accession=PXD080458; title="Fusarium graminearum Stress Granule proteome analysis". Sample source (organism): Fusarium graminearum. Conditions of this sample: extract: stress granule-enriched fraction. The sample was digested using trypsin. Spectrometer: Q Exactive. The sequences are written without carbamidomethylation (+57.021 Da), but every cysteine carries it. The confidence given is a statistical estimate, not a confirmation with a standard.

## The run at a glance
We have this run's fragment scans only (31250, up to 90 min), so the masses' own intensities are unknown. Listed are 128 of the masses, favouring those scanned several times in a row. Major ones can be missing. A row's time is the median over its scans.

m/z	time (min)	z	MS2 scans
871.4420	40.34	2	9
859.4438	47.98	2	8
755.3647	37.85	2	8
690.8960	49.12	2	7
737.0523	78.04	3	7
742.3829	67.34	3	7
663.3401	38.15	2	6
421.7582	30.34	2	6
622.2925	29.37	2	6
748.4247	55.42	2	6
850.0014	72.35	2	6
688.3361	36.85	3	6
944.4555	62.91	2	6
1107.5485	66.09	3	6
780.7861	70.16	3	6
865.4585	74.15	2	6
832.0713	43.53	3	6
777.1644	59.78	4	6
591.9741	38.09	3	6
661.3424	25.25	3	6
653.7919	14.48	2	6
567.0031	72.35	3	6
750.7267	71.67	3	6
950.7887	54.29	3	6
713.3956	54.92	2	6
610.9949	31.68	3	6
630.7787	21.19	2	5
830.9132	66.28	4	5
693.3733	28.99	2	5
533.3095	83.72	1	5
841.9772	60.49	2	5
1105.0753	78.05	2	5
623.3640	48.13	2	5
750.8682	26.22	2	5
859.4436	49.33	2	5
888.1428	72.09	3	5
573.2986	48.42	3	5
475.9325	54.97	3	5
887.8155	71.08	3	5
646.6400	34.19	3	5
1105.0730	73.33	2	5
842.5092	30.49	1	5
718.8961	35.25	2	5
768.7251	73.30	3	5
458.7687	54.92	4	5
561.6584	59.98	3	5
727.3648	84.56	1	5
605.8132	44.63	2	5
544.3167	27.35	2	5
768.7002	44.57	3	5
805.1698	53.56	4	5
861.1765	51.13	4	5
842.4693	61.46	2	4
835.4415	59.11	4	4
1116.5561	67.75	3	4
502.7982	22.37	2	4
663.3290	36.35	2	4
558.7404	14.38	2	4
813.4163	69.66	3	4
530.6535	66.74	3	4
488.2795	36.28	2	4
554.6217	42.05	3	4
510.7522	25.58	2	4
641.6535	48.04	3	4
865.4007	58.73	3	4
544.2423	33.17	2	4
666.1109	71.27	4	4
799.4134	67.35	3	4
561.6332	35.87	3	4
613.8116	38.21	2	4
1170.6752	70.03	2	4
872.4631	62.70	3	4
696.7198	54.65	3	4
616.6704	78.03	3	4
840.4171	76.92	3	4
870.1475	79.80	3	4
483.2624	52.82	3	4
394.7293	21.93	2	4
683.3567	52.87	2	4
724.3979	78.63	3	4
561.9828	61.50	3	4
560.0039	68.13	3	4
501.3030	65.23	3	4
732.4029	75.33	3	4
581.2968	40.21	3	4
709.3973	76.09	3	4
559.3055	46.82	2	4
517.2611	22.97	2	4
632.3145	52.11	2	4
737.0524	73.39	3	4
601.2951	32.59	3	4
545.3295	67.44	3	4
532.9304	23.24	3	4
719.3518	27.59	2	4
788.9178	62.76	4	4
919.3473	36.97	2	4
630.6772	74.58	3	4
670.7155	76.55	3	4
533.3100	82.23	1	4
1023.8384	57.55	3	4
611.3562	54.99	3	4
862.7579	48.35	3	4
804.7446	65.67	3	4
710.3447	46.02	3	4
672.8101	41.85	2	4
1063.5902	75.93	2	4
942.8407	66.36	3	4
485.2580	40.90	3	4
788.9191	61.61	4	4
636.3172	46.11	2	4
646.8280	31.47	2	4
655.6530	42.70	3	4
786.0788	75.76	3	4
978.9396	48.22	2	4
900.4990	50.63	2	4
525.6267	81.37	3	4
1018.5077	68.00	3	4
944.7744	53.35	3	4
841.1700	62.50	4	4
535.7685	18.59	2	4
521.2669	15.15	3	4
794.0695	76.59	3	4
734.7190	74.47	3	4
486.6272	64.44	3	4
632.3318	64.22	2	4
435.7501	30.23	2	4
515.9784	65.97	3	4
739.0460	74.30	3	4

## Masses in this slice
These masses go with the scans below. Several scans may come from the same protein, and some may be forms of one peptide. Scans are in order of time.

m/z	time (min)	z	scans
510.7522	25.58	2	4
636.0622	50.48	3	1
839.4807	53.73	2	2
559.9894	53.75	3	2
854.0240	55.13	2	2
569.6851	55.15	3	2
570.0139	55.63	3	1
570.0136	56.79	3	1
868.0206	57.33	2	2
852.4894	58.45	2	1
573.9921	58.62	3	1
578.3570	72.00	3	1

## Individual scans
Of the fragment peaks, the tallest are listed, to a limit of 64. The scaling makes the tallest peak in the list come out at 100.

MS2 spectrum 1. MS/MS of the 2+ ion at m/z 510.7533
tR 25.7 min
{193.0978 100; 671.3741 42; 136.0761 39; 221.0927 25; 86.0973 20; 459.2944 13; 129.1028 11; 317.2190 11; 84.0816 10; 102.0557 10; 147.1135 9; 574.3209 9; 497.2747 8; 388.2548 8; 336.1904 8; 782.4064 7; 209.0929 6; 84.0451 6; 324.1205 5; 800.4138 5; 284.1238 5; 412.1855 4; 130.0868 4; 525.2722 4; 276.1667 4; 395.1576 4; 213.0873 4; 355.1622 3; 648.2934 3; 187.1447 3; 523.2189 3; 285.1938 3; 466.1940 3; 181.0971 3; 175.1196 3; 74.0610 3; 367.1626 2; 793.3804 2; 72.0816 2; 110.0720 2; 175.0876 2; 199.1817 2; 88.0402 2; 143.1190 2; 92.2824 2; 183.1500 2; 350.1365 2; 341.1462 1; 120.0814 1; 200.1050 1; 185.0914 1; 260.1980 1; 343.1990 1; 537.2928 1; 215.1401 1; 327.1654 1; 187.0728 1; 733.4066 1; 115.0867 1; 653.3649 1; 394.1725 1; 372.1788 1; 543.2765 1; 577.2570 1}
Top hit: GYEPN[Deamidated]AAGLK (prob. 99%)
Protein: Malate dehydrogenase (FUG_LOCUS477691, A0A2H3HBP4, Gibberella zeae)
Peak identities: 84.05 [imm. E-18], 84.08 [imm. K-17], 86.10 [imm. L/I], 102.06 [imm. E], 129.10 [y1-18], 130.09 [y1-17], 136.08 [imm. Y], 147.11 [y1], 185.09 [int. PN[Deamidated]-28], 187.07 [int. N[Deamidated]A], 193.10 [a2], 200.11 [int. AAG], 213.09 [int. PN[Deamidated]], 221.09 [b2], 260.20 [y2], 284.12 [int. PN[Deamidated]A], 317.22 [y3], 336.19 [y7^2+], 350.14 [b3], 355.16 [int. PN[Deamidated]AA], 388.25 [y4], 412.19 [int. PN[Deamidated]AAG], 459.29 [y5], 525.27 [int. PN[Deamidated]AAGL], 574.32 [y6], 671.37 [y7], 782.41 [y8-18], 800.41 [y8]

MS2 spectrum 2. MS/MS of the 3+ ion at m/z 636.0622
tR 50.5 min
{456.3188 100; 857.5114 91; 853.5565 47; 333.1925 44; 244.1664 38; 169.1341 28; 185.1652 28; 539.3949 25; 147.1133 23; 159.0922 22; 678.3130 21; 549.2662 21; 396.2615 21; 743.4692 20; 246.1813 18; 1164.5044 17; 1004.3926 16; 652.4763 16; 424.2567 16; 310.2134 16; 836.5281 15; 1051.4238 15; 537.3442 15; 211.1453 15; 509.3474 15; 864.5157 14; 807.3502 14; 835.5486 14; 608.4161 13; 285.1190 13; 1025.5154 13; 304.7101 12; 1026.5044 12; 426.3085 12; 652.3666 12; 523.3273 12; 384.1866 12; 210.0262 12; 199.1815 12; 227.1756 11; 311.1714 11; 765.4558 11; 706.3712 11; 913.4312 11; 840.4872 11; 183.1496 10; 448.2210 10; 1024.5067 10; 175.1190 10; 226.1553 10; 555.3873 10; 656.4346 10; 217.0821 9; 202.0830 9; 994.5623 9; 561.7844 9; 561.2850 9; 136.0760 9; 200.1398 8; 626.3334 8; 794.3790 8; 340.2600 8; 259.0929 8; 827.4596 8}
Top hit: AKLLIISNPVNSTVPIVK (prob. 99%)
Protein: Malate dehydrogenase (FUG_LOCUS477691, A0A2H3HBP4, Gibberella zeae)
Peak identities: 147.11 [y1], 200.14 [b2], 246.18 [y2], 310.21 [int. VPI], 311.17 [int. NPV], 340.26 [int. LLI], 426.31 [b4], 456.32 [y4], 539.39 [b5], 555.39 [y5], 652.48 [b6], 656.43 [y6], 743.47 [y7], 765.46 [b15-18^2+], 835.55 [b8-18], 836.53 [b8-17], 840.49 [y8-17], 853.56 [b8], 857.51 [y8]

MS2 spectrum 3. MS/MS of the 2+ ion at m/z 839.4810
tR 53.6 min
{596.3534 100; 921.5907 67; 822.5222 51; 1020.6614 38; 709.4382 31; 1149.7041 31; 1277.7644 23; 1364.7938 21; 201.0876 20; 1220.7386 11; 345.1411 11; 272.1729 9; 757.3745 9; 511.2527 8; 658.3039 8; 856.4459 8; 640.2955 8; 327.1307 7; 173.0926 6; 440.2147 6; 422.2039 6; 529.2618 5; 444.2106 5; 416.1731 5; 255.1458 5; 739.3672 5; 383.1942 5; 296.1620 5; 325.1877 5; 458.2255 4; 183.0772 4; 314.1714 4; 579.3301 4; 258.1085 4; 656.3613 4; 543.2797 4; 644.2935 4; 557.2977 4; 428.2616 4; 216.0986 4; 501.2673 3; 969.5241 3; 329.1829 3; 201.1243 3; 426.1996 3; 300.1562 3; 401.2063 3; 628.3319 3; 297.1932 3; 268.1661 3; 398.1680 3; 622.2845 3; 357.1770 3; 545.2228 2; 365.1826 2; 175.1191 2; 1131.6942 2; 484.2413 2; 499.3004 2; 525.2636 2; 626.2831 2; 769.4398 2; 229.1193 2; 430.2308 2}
Top hit: EALSGAEVVLIPAGVPR (prob. 99%)
Protein: Malate dehydrogenase (FUG_LOCUS477691, A0A2H3HBP4, Gibberella zeae)
Peak identities: 173.09 [a2], 175.12 [y1], 183.08 [b2-18], 201.09 [b2], 201.12 [int. LS], 216.10 [int. SGA], 229.12 [int. EV], 255.15 [y2-17], 258.11 [int. GAE], 272.17 [y2], 296.16 [b3-18], 300.16 [int. AEV], 314.17 [b3], 325.19 [int. PAGV], 329.18 [int. ALSG], 345.14 [int. SGAE], 357.18 [int. GAEV], 383.19 [b4-18], 401.21 [b4], 428.26 [y4], 430.23 [a5], 440.21 [b5-18], 458.23 [b5], 499.30 [y5], 501.27 [a6], 511.25 [b6-18], 529.26 [b6], 579.33 [y6-17], 596.35 [y6], 640.30 [b7-18], 658.30 [b7], 709.44 [y7], 739.37 [b8-18], 757.37 [b8], 822.52 [y8], 856.45 [b9], 921.59 [y9], 969.52 [b10], 1020.66 [y10], 1131.69 [y11-18], 1149.70 [y11], 1220.74 [y12], 1277.76 [y13], 1364.79 [y14]

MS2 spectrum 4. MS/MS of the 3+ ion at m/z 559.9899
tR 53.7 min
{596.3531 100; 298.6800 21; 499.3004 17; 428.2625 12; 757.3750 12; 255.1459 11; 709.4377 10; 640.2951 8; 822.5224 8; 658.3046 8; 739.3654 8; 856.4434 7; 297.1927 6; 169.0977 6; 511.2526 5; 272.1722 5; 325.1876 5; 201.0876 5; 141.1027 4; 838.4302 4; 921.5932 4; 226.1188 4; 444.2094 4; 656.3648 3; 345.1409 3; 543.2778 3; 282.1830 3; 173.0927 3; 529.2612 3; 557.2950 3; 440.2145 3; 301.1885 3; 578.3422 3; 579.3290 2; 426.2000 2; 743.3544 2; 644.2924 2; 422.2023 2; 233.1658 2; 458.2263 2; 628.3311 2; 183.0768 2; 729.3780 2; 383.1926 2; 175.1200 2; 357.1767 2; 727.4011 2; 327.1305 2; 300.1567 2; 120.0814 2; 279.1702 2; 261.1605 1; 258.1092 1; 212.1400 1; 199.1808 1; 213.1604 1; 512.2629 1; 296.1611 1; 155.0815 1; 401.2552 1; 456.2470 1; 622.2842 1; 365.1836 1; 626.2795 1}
Same neutral mass as scan 3, at another charge and at about the same time. Recurring here: that scan's y1, y2, y4, y5, y6, y7, y8 and y9.
Top hit: EALSGAEVVLIPAGVPR (prob. 99%)
Protein: Malate dehydrogenase (FUG_LOCUS477691, A0A2H3HBP4, Gibberella zeae)
Peak identities: 141.10 [int. PA-28], 169.10 [int. PA], 173.09 [a2], 175.12 [y1], 183.08 [b2-18], 201.09 [b2], 213.16 [int. VL], 226.12 [int. PAG], 255.15 [y2-17], 258.11 [int. GAE], 272.17 [y2], 282.18 [int. IPA], 296.16 [b3-18], 298.68 [y6^2+], 300.16 [int. AEV], 325.19 [int. PAGV], 345.14 [int. SGAE], 357.18 [int. GAEV], 383.19 [b4-18], 428.26 [y4], 440.21 [b5-18], 458.23 [b5], 499.30 [y5], 511.25 [b6-18], 529.26 [b6], 579.33 [y6-17], 596.35 [y6], 640.30 [b7-18], 658.30 [b7], 709.44 [y7], 729.38 [a8], 739.37 [b8-18], 757.38 [b8], 822.52 [y8], 838.43 [b9-18], 856.44 [b9], 921.59 [y9]

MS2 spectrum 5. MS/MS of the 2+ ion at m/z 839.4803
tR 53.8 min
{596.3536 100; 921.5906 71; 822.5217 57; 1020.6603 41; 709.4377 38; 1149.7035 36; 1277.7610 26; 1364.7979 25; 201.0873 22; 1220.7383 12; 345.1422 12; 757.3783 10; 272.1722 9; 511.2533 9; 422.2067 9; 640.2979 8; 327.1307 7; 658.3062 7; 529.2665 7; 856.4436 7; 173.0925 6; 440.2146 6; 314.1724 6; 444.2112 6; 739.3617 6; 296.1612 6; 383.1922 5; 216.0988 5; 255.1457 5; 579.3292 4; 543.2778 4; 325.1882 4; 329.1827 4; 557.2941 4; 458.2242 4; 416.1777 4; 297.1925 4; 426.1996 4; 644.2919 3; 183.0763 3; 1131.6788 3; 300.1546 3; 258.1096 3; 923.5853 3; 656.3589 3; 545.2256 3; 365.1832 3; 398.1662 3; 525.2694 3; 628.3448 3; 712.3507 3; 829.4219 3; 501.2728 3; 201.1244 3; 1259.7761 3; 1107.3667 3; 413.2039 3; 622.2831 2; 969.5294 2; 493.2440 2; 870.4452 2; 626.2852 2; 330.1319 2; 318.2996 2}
The same precursor as scan 3 and at about the same time. Shared peaks include scan 3's y7, y8, y9, y10, y11, y12, y13 and y14.
Top hit: EALSGAEVVLIPAGVPR (prob. 99%)
Protein: Malate dehydrogenase (FUG_LOCUS477691, A0A2H3HBP4, Gibberella zeae)
Peak identities: 173.09 [a2], 183.08 [b2-18], 201.09 [b2], 201.12 [int. LS], 216.10 [int. SGA], 255.15 [y2-17], 258.11 [int. GAE], 272.17 [y2], 296.16 [b3-18], 300.15 [int. AEV], 314.17 [b3], 325.19 [int. PAGV], 329.18 [int. ALSG], 345.14 [int. SGAE], 383.19 [b4-18], 440.21 [b5-18], 458.22 [b5], 511.25 [b6-18], 529.27 [b6], 579.33 [y6-17], 596.35 [y6], 640.30 [b7-18], 658.31 [b7], 709.44 [y7], 739.36 [b8-18], 757.38 [b8], 822.52 [y8], 856.44 [b9], 921.59 [y9], 969.53 [b10], 1020.66 [y10], 1149.70 [y11], 1220.74 [y12], 1277.76 [y13], 1364.80 [y14]

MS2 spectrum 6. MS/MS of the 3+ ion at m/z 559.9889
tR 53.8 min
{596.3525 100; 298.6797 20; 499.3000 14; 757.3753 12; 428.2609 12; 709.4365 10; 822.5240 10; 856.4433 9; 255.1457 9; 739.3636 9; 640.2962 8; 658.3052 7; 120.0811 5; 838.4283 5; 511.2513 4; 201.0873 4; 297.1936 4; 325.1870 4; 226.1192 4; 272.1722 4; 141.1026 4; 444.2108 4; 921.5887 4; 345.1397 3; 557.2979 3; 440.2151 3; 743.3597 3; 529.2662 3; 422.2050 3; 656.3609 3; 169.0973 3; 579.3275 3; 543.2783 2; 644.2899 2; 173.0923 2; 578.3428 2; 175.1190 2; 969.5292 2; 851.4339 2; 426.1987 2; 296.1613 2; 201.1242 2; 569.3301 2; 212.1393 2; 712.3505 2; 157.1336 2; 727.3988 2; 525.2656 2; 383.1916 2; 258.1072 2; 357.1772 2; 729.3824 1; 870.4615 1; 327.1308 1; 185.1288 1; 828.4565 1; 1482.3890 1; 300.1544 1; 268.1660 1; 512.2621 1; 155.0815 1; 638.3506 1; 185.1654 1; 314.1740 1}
Same neutral mass as scan 5, at another charge and at about the same time. The peaks in common include scan 5's b8, b9, b10, y2, y6, y7, y8 and y9.
Top hit: EALSGAEVVLIPAGVPR (prob. 99%)
Protein: Malate dehydrogenase (FUG_LOCUS477691, A0A2H3HBP4, Gibberella zeae)
Peak identities: 141.10 [int. PA-28], 157.13 [int. AL-28], 169.10 [int. PA], 173.09 [a2], 175.12 [y1], 185.13 [int. AL], 201.09 [b2], 201.12 [int. LS], 226.12 [int. PAG], 255.15 [y2-17], 258.11 [int. GAE], 272.17 [y2], 296.16 [b3-18], 298.68 [y6^2+], 300.15 [int. AEV], 314.17 [b3], 325.19 [int. PAGV], 345.14 [int. SGAE], 357.18 [int. GAEV], 383.19 [b4-18], 428.26 [y4], 440.22 [b5-18], 499.30 [y5], 511.25 [b6-18], 529.27 [b6], 579.33 [y6-17], 596.35 [y6], 640.30 [b7-18], 658.31 [b7], 709.44 [y7], 729.38 [a8], 739.36 [b8-18], 757.38 [b8], 822.52 [y8], 838.43 [b9-18], 856.44 [b9], 921.59 [y9], 969.53 [b10]

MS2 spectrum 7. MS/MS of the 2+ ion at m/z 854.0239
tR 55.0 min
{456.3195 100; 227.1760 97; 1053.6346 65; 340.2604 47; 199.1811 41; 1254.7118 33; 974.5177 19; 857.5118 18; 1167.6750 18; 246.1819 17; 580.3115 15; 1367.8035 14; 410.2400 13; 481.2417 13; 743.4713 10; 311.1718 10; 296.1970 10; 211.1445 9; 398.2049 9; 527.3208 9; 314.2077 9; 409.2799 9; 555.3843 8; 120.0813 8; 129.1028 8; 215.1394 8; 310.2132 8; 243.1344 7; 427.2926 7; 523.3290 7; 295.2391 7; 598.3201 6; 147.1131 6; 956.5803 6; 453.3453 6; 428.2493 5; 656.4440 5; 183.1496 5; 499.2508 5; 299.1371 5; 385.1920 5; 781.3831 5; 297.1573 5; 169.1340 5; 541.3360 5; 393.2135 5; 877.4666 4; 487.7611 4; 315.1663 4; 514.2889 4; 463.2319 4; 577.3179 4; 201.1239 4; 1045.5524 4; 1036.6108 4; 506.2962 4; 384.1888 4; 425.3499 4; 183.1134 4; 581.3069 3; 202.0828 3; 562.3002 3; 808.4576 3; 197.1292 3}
Against scan 2, the neutral mass is about 199.13 Da lighter. The peaks in common include scan 2's y1, y2, y4, y5, y7 and y8. Shifted by that mass: that scan's b4 to 227.18 (b2 here), b5 to 340.26 (b3 here), b6 to 453.35 (b4 here).
Top hit: LLIISNPVNSTVPIVK (prob. 99%)
Protein: Malate dehydrogenase (FUG_LOCUS477691, A0A2H3HBP4, Gibberella zeae)
Peak identities: 129.10 [y1-18], 147.11 [y1], 169.13 [int. PV-28], 183.11 [int. IS-18], 183.15 [int. PI-28], 197.13 [int. PV], 199.18 [a2], 201.12 [int. IS], 202.08 [int. SN], 211.14 [int. PI], 227.18 [b2], 246.18 [y2], 296.20 [int. IIS-18], 297.16 [int. ISN-18], 299.14 [int. SNP], 310.21 [int. VPI], 311.17 [int. NPV], 314.21 [int. IIS], 315.17 [int. ISN], 340.26 [b3], 398.20 [int. SNPV], 409.28 [int. VPIV], 425.35 [a4], 427.29 [int. LIIS], 428.25 [int. IISN], 453.35 [b4], 456.32 [y4], 499.25 [int. PVNST], 527.32 [y10^2+], 555.38 [y5], 598.32 [int. PVNSTV], 743.47 [y7], 857.51 [y8], 956.58 [y9], 1036.61 [y10-17], 1053.63 [y10], 1167.68 [y11], 1254.71 [y12], 1367.80 [y13]

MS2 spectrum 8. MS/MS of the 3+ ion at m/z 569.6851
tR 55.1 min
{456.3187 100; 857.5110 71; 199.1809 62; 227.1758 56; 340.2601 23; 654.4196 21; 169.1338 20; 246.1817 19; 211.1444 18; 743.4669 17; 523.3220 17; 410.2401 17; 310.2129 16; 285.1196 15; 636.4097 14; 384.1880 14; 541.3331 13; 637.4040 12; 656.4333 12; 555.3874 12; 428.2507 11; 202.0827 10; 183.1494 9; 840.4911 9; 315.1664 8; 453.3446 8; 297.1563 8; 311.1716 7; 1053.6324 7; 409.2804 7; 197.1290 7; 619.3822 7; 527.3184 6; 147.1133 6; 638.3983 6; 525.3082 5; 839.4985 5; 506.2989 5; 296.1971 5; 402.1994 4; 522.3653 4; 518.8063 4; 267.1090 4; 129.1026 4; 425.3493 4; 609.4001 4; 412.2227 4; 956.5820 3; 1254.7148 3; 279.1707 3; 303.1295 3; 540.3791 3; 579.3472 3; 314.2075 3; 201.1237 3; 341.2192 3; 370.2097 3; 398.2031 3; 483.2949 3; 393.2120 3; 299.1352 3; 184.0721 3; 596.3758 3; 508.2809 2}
The same neutral mass as scan 7, at another charge and at about the same time. Recurring here: scan 7's y4, y5, y7, y8, y9, y10, y10^2+ and y12.
Top hit: LLIISNPVNSTVPIVK (prob. 99%)
Protein: Malate dehydrogenase (FUG_LOCUS477691, A0A2H3HBP4, Gibberella zeae)
Peak identities: 129.10 [y1-18], 147.11 [y1], 169.13 [int. PV-28], 183.15 [int. PI-28], 184.07 [int. SN-18], 197.13 [int. PV], 199.18 [a2], 201.12 [int. IS], 202.08 [int. SN], 211.14 [int. PI], 227.18 [b2], 246.18 [y2], 285.12 [int. NST-18], 296.20 [int. IIS-18], 297.16 [int. ISN-18], 299.14 [int. SNP], 303.13 [int. NST], 310.21 [int. VPI], 311.17 [int. NPV], 314.21 [int. IIS], 315.17 [int. ISN], 340.26 [b3], 398.20 [int. SNPV], 402.20 [int. VNST], 409.28 [int. VPIV], 412.22 [int. ISNP], 425.35 [a4], 428.25 [int. IISN], 453.34 [b4], 456.32 [y4], 518.81 [y10-17^2+], 522.37 [b5-18], 527.32 [y10^2+], 540.38 [b5], 555.39 [y5], 636.41 [b6-18], 654.42 [b6], 656.43 [y6], 743.47 [y7], 839.50 [y8-18], 840.49 [y8-17], 857.51 [y8], 956.58 [y9], 1053.63 [y10], 1254.71 [y12]

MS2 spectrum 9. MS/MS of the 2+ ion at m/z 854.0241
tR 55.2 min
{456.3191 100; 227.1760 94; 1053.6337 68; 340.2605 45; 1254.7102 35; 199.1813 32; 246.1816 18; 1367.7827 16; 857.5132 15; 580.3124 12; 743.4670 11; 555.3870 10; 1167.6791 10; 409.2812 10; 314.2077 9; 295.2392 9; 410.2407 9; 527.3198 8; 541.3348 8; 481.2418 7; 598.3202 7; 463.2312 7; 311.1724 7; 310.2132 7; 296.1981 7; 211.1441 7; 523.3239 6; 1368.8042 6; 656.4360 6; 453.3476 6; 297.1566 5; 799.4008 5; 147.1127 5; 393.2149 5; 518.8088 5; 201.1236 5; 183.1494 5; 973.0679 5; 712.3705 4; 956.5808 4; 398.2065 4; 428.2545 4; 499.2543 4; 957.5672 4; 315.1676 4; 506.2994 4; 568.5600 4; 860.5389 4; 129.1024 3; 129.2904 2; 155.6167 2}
The same neutral mass as scan 8, in a different charge state and at about the same time. Recurring here: scan 8's y5, y6, y7, y8, y9, y10, y10^2+ and y12.
Top hit: LLIISNPVNSTVPIVK (prob. 99%)
Protein: Malate dehydrogenase (FUG_LOCUS477691, A0A2H3HBP4, Gibberella zeae)
Peak identities: 129.10 [y1-18], 147.11 [y1], 183.15 [int. PI-28], 199.18 [a2], 201.12 [int. IS], 211.14 [int. PI], 227.18 [b2], 246.18 [y2], 296.20 [int. IIS-18], 297.16 [int. ISN-18], 310.21 [int. VPI], 311.17 [int. NPV], 314.21 [int. IIS], 315.17 [int. ISN], 340.26 [b3], 398.21 [int. SNPV], 409.28 [int. VPIV], 428.25 [int. IISN], 453.35 [b4], 456.32 [y4], 499.25 [int. PVNST], 518.81 [y10-17^2+], 527.32 [y10^2+], 555.39 [y5], 598.32 [int. PVNSTV], 656.44 [y6], 743.47 [y7], 857.51 [y8], 956.58 [y9], 1053.63 [y10], 1167.68 [y11], 1254.71 [y12], 1367.78 [y13]

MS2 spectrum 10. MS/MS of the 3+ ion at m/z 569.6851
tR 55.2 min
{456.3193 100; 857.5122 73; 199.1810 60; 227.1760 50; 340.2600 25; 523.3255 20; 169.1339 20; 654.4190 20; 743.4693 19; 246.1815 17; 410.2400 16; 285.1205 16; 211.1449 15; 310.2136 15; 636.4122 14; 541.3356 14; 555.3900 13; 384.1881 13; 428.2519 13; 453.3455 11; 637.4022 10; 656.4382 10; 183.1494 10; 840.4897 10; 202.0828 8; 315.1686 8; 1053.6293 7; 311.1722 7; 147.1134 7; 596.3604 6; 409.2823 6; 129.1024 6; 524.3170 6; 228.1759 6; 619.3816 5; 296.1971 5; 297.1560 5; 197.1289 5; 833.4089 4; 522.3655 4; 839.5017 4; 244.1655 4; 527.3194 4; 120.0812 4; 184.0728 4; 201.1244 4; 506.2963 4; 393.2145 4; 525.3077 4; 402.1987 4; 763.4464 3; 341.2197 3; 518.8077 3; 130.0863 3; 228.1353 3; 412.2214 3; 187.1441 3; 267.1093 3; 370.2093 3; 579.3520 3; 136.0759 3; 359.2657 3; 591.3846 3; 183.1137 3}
The same precursor as scan 8 and at about the same time. Recurring here: scan 8's y2, y4, y5, y6, y7, y8, y10 and y10^2+.
Top hit: LLIISNPVNSTVPIVK (prob. 99%)
Protein: Malate dehydrogenase (FUG_LOCUS477691, A0A2H3HBP4, Gibberella zeae)
Peak identities: 129.10 [y1-18], 130.09 [y1-17], 147.11 [y1], 169.13 [int. PV-28], 183.11 [int. IS-18], 183.15 [int. PI-28], 184.07 [int. SN-18], 197.13 [int. PV], 199.18 [a2], 201.12 [int. IS], 202.08 [int. SN], 211.14 [int. PI], 227.18 [b2], 246.18 [y2], 297.16 [int. ISN-18], 310.21 [int. VPI], 311.17 [int. NPV], 315.17 [int. ISN], 340.26 [b3], 359.27 [y3], 402.20 [int. VNST], 409.28 [int. VPIV], 412.22 [int. ISNP], 428.25 [int. IISN], 453.35 [b4], 456.32 [y4], 518.81 [y10-17^2+], 522.37 [b5-18], 527.32 [y10^2+], 555.39 [y5], 636.41 [b6-18], 654.42 [b6], 656.44 [y6], 743.47 [y7], 839.50 [y8-18], 840.49 [y8-17], 857.51 [y8], 1053.63 [y10]

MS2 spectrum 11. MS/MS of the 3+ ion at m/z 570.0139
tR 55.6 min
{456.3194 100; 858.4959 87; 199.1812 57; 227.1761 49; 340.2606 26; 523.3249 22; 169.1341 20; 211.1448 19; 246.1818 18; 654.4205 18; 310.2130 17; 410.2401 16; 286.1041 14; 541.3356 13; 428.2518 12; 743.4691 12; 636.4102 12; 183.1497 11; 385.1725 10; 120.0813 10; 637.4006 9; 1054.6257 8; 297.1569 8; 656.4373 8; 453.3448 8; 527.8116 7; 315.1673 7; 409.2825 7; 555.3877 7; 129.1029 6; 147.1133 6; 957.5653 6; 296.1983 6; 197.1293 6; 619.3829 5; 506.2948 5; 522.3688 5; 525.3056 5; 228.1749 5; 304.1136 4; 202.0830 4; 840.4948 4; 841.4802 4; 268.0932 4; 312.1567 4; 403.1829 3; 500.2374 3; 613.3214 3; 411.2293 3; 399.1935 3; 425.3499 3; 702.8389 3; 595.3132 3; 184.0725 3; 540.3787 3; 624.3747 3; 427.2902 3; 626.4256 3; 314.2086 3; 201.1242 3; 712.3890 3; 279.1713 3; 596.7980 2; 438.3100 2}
Against scan 9, this peptide measures about 0.99 Da heavier. Recurring here: that scan's b3, b4, y1, y2, y4, y5, y6 and y7. Shifted by that mass, divided by the ion's charge: scan 9's y8 to 858.50, y9 to 957.57, y10 to 1054.63, y10^2+ to 527.81.
Top hit: LLIISNPVN[Deamidated]STVPIVK (prob. 99%)
Protein: Malate dehydrogenase (FUG_LOCUS477691, A0A2H3HBP4, Gibberella zeae)
Peak identities: 129.10 [y1-18], 147.11 [y1], 169.13 [int. PV-28], 183.15 [int. PI-28], 184.07 [int. SN-18], 197.13 [int. PV], 199.18 [a2], 201.12 [int. IS], 202.08 [int. SN], 211.14 [int. PI], 227.18 [b2], 246.18 [y2], 286.10 [int. N[Deamidated]ST-18], 296.20 [int. IIS-18], 297.16 [int. ISN-18], 304.11 [int. N[Deamidated]ST], 310.21 [int. VPI], 312.16 [int. PVN[Deamidated]], 314.21 [int. IIS], 315.17 [int. ISN], 340.26 [b3], 403.18 [int. VN[Deamidated]ST], 409.28 [int. VPIV], 425.35 [a4], 427.29 [int. LIIS], 428.25 [int. IISN], 438.31 [y4-18], 453.34 [b4], 456.32 [y4], 500.24 [int. PVN[Deamidated]ST], 522.37 [b5-18], 527.81 [y10^2+], 540.38 [b5], 555.39 [y5], 626.43 [a6], 636.41 [b6-18], 654.42 [b6], 656.44 [y6], 743.47 [y7], 858.50 [y8], 957.57 [y9], 1054.63 [y10]

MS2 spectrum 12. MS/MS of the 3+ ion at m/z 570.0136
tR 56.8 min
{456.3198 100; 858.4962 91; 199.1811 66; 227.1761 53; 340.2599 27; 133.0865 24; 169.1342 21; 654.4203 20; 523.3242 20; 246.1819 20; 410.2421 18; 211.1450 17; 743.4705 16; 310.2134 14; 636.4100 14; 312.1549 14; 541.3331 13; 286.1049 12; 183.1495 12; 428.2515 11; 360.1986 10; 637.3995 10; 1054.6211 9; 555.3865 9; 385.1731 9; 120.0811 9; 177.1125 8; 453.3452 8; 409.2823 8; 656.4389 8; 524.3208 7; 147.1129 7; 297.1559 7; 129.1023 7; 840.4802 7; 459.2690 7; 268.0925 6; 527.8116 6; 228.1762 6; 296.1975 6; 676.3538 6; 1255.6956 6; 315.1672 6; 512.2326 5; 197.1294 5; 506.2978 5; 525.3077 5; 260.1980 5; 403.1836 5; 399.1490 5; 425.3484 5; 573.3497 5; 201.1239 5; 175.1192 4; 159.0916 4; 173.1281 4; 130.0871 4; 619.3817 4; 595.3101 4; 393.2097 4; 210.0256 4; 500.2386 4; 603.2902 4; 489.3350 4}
The same precursor as scan 11. Recurring here: scan 11's y2, y4, y5, y6, y7, y8, y10 and y10^2+.
Top hit: LLIISNPVN[Deamidated]STVPIVK (prob. 99%)
Protein: Malate dehydrogenase (FUG_LOCUS477691, A0A2H3HBP4, Gibberella zeae)
Peak identities: 129.10 [y1-18], 130.09 [y1-17], 147.11 [y1], 169.13 [int. PV-28], 173.13 [int. IS-28], 183.15 [int. PI-28], 197.13 [int. PV], 199.18 [a2], 201.12 [int. IS], 211.15 [int. PI], 227.18 [b2], 246.18 [y2], 297.16 [int. ISN-18], 310.21 [int. VPI], 312.15 [int. PVN[Deamidated]], 315.17 [int. ISN], 340.26 [b3], 403.18 [int. VN[Deamidated]ST], 409.28 [int. VPIV], 425.35 [a4], 428.25 [int. IISN], 453.35 [b4], 456.32 [y4], 500.24 [int. PVN[Deamidated]ST], 527.81 [y10^2+], 555.39 [y5], 636.41 [b6-18], 637.40 [b6-17], 654.42 [b6], 656.44 [y6], 743.47 [y7], 840.48 [y8-18], 858.50 [y8], 1054.62 [y10], 1255.70 [y12]

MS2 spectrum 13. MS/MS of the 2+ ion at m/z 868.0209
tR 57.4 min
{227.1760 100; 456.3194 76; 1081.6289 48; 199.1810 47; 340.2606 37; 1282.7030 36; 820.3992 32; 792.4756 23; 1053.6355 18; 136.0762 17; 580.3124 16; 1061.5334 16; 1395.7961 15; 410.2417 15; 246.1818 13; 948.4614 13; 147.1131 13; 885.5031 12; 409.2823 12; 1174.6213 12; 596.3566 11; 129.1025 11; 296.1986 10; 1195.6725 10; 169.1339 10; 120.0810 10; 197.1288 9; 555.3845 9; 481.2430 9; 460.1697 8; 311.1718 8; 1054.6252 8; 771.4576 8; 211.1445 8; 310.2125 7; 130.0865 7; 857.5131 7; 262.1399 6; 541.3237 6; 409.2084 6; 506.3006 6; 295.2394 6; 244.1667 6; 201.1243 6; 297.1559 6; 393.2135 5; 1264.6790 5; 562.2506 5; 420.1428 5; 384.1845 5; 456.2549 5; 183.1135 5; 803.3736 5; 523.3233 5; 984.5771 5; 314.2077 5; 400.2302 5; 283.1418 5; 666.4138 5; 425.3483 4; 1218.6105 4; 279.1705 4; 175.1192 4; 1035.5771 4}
Compared with scan 9, the neutral mass is about 27.99 Da heavier. The peaks in common include that scan's b2, b3, y1, y2, y4 and y5. Shifted by that mass: scan 9's y7 to 771.46, y8 to 885.50, y9 to 984.58, y10 to 1081.63, y11 to 1195.67.
Top hit: LLIISNPVNS[Formyl]TVPIVK (prob. 65%); or LLIISNPVNST[Formyl]VPIVK (prob. 25%)
Protein: Malate dehydrogenase (FUG_LOCUS477691, A0A2H3HBP4, Gibberella zeae)
Peak identities (best match): 129.10 [y1-18], 130.09 [y1-17], 147.11 [y1], 169.13 [int. PV-28], 183.11 [int. IS-18], 197.13 [int. PV], 199.18 [a2], 201.12 [int. IS], 211.14 [int. PI], 227.18 [b2], 246.18 [y2], 296.20 [int. IIS-18], 310.21 [int. VPI], 311.17 [int. NPV], 314.21 [int. IIS], 340.26 [b3], 409.28 [int. VPIV], 456.32 [y4], 555.38 [y5], 771.46 [y7], 885.50 [y8], 984.58 [y9], 1081.63 [y10], 1195.67 [y11], 1282.70 [y12], 1395.80 [y13]

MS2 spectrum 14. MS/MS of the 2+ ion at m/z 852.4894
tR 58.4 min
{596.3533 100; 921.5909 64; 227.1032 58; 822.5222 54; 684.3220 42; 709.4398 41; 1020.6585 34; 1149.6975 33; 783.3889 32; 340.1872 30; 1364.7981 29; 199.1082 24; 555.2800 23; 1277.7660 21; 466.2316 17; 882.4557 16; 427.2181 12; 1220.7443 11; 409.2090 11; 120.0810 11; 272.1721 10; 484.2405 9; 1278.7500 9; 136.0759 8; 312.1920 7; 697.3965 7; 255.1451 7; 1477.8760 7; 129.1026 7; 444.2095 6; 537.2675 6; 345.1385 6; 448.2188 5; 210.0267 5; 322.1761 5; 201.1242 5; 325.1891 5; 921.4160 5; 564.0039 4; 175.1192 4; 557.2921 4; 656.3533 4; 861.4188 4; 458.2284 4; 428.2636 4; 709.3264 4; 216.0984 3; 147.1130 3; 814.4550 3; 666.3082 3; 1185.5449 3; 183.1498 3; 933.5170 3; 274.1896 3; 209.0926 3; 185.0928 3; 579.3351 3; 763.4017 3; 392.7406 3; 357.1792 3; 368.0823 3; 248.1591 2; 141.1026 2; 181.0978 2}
Relative to scan 4, the neutral mass is about 26.02 Da heavier. Shared peaks include that scan's y1, y2, y4, y6, y7, y8 and y9. Moved by the same mass: that scan's b2 to 227.10, b5 to 484.24, b6 to 555.28, b7 to 684.32, b8 to 783.39.
Top hit: [Delta:H(2)C(2)]-EALSGAEVVLIPAGVPR (prob. 90%)
Protein: Malate dehydrogenase (FUG_LOCUS477691, A0A2H3HBP4, Gibberella zeae)
Peak identities: 175.12 [y1], 199.11 [a2], 201.12 [int. LS], 209.09 [b2-18], 216.10 [int. SGA], 227.10 [b2], 255.15 [y2-17], 272.17 [y2], 312.19 [a3], 322.18 [b3-18], 325.19 [int. PAGV], 340.19 [b3], 345.14 [int. SGAE], 357.18 [int. GAEV], 409.21 [b4-18], 427.22 [b4], 428.26 [y4], 466.23 [b5-18], 484.24 [b5], 537.27 [b6-18], 555.28 [b6], 596.35 [y6], 666.31 [b7-18], 684.32 [b7], 709.44 [y7], 783.39 [b8], 822.52 [y8], 882.46 [b9], 921.59 [y9], 1020.66 [y10], 1149.70 [y11], 1220.74 [y12], 1277.77 [y13], 1364.80 [y14], 1477.88 [y15]

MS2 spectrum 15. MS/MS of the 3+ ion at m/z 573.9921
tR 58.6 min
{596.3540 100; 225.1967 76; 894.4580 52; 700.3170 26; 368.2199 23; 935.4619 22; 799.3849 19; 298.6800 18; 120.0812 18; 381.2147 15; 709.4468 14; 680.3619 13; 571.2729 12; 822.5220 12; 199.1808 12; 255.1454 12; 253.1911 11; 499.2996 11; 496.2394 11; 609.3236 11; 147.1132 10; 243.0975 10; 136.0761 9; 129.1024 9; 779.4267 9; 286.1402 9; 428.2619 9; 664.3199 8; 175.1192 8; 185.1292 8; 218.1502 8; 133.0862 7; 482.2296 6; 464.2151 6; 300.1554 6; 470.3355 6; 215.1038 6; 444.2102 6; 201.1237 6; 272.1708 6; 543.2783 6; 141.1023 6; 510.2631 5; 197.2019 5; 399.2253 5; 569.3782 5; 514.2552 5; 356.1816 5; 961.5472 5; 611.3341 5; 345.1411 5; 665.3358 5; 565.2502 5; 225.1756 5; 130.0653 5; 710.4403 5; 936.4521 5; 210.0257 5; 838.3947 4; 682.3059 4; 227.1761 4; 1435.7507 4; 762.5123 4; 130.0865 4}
Against scan 4, this peptide measures about 42.01 Da heavier. Shared peaks include scan 4's y1, y2, y4, y5, y6, y6^2+ and y8. Moved by the same mass: that scan's b2 to 243.10, b6 to 571.27, b7 to 700.32, b8 to 799.38.
Top hit: [Acetyl]-EALSGAEVVLIPAGVPR (prob. 85%); or anything else (prob. 15%)
Protein: Malate dehydrogenase (FUG_LOCUS477691, A0A2H3HBP4, Gibberella zeae)
Peak identities: 175.12 [y1], 215.10 [a2], 243.10 [b2], 255.15 [y2-17], 272.17 [y2], 298.68 [y6^2+], 300.16 [int. AEV], 345.14 [int. SGAE], 356.18 [b3], 399.23 [int. AEVV], 428.26 [y4], 482.23 [b5-18], 499.30 [y5], 543.28 [a6], 571.27 [b6], 596.35 [y6], 682.31 [b7-18], 700.32 [b7], 799.38 [b8], 822.52 [y8]

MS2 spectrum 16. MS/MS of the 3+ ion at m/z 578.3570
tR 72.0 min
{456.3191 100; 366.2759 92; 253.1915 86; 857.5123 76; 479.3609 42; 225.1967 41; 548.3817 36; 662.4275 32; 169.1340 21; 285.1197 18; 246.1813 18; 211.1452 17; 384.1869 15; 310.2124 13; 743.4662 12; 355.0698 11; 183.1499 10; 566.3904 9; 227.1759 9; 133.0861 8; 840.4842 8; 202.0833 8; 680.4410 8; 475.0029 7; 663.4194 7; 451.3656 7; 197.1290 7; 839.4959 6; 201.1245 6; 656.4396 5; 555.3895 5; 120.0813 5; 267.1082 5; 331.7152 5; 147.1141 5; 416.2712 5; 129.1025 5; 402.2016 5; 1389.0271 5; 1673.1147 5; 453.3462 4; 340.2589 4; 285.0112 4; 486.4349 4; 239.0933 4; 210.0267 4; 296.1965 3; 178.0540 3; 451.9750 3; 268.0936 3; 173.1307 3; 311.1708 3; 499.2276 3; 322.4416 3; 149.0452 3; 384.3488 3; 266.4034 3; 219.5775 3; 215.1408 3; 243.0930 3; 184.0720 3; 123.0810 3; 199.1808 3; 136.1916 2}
Compared with scan 9, this peptide measures about 26.02 Da heavier. The peaks in common include scan 9's y1, y2, y4, y5, y6, y7 and y8. Shifted by that mass: scan 9's b2 to 253.19, b3 to 366.28, b4 to 479.36.
Top hit: [Delta:H(2)C(2)]-LLIISNPVNSTVPIVK (prob. 90%)
Protein: Malate dehydrogenase (FUG_LOCUS477691, A0A2H3HBP4, Gibberella zeae)
Peak identities: 129.10 [y1-18], 147.11 [y1], 169.13 [int. PV-28], 173.13 [int. IS-28], 183.15 [int. PI-28], 184.07 [int. SN-18], 197.13 [int. PV], 199.18 [int. LI-28], 201.12 [int. IS], 202.08 [int. SN], 211.15 [int. PI], 225.20 [a2], 227.18 [int. LI], 246.18 [y2], 253.19 [b2], 310.21 [int. VPI], 311.17 [int. NPV], 340.26 [int. LII], 366.28 [b3], 402.20 [int. VNST], 451.37 [a4], 456.32 [y4], 479.36 [b4], 548.38 [b5-18], 555.39 [y5], 566.39 [b5], 656.44 [y6], 662.43 [b6-18], 663.42 [b6-17], 680.44 [b6], 743.47 [y7], 839.50 [y8-18], 840.48 [y8-17], 857.51 [y8]

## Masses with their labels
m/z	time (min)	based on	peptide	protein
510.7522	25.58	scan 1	GYEPN[Deamidated]AAGLK	Malate dehydrogenase (A0A2H3HBP4)
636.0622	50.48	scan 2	AKLLIISNPVNSTVPIVK	Malate dehydrogenase (A0A2H3HBP4)
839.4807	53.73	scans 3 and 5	EALSGAEVVLIPAGVPR	Malate dehydrogenase (A0A2H3HBP4)
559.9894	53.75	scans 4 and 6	EALSGAEVVLIPAGVPR	Malate dehydrogenase (A0A2H3HBP4)
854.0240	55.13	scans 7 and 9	LLIISNPVNSTVPIVK	Malate dehydrogenase (A0A2H3HBP4)
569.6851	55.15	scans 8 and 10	LLIISNPVNSTVPIVK	Malate dehydrogenase (A0A2H3HBP4)
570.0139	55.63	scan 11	LLIISNPVN[Deamidated]STVPIVK	Malate dehydrogenase (A0A2H3HBP4)
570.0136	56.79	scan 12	LLIISNPVN[Deamidated]STVPIVK	Malate dehydrogenase (A0A2H3HBP4)
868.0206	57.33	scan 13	LLIISNPVNS[Formyl]TVPIVK (site uncertain)	Malate dehydrogenase (A0A2H3HBP4)
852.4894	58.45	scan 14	[Delta:H(2)C(2)]-EALSGAEVVLIPAGVPR	Malate dehydrogenase (A0A2H3HBP4)
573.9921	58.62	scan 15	[Acetyl]-EALSGAEVVLIPAGVPR	Malate dehydrogenase (A0A2H3HBP4)
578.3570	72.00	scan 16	[Delta:H(2)C(2)]-LLIISNPVNSTVPIVK	Malate dehydrogenase (A0A2H3HBP4)

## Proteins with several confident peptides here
- Scans 1, 2, 3, 4, 5, 6, 7, 8, 9, 10, 11, 12, 13, 14, 15 and 16: 4 peptides of Malate dehydrogenase (FUG_LOCUS477691, A0A2H3HBP4, Gibberella zeae). These scans cover residues 74-100 and 131-148 of its 336 residues.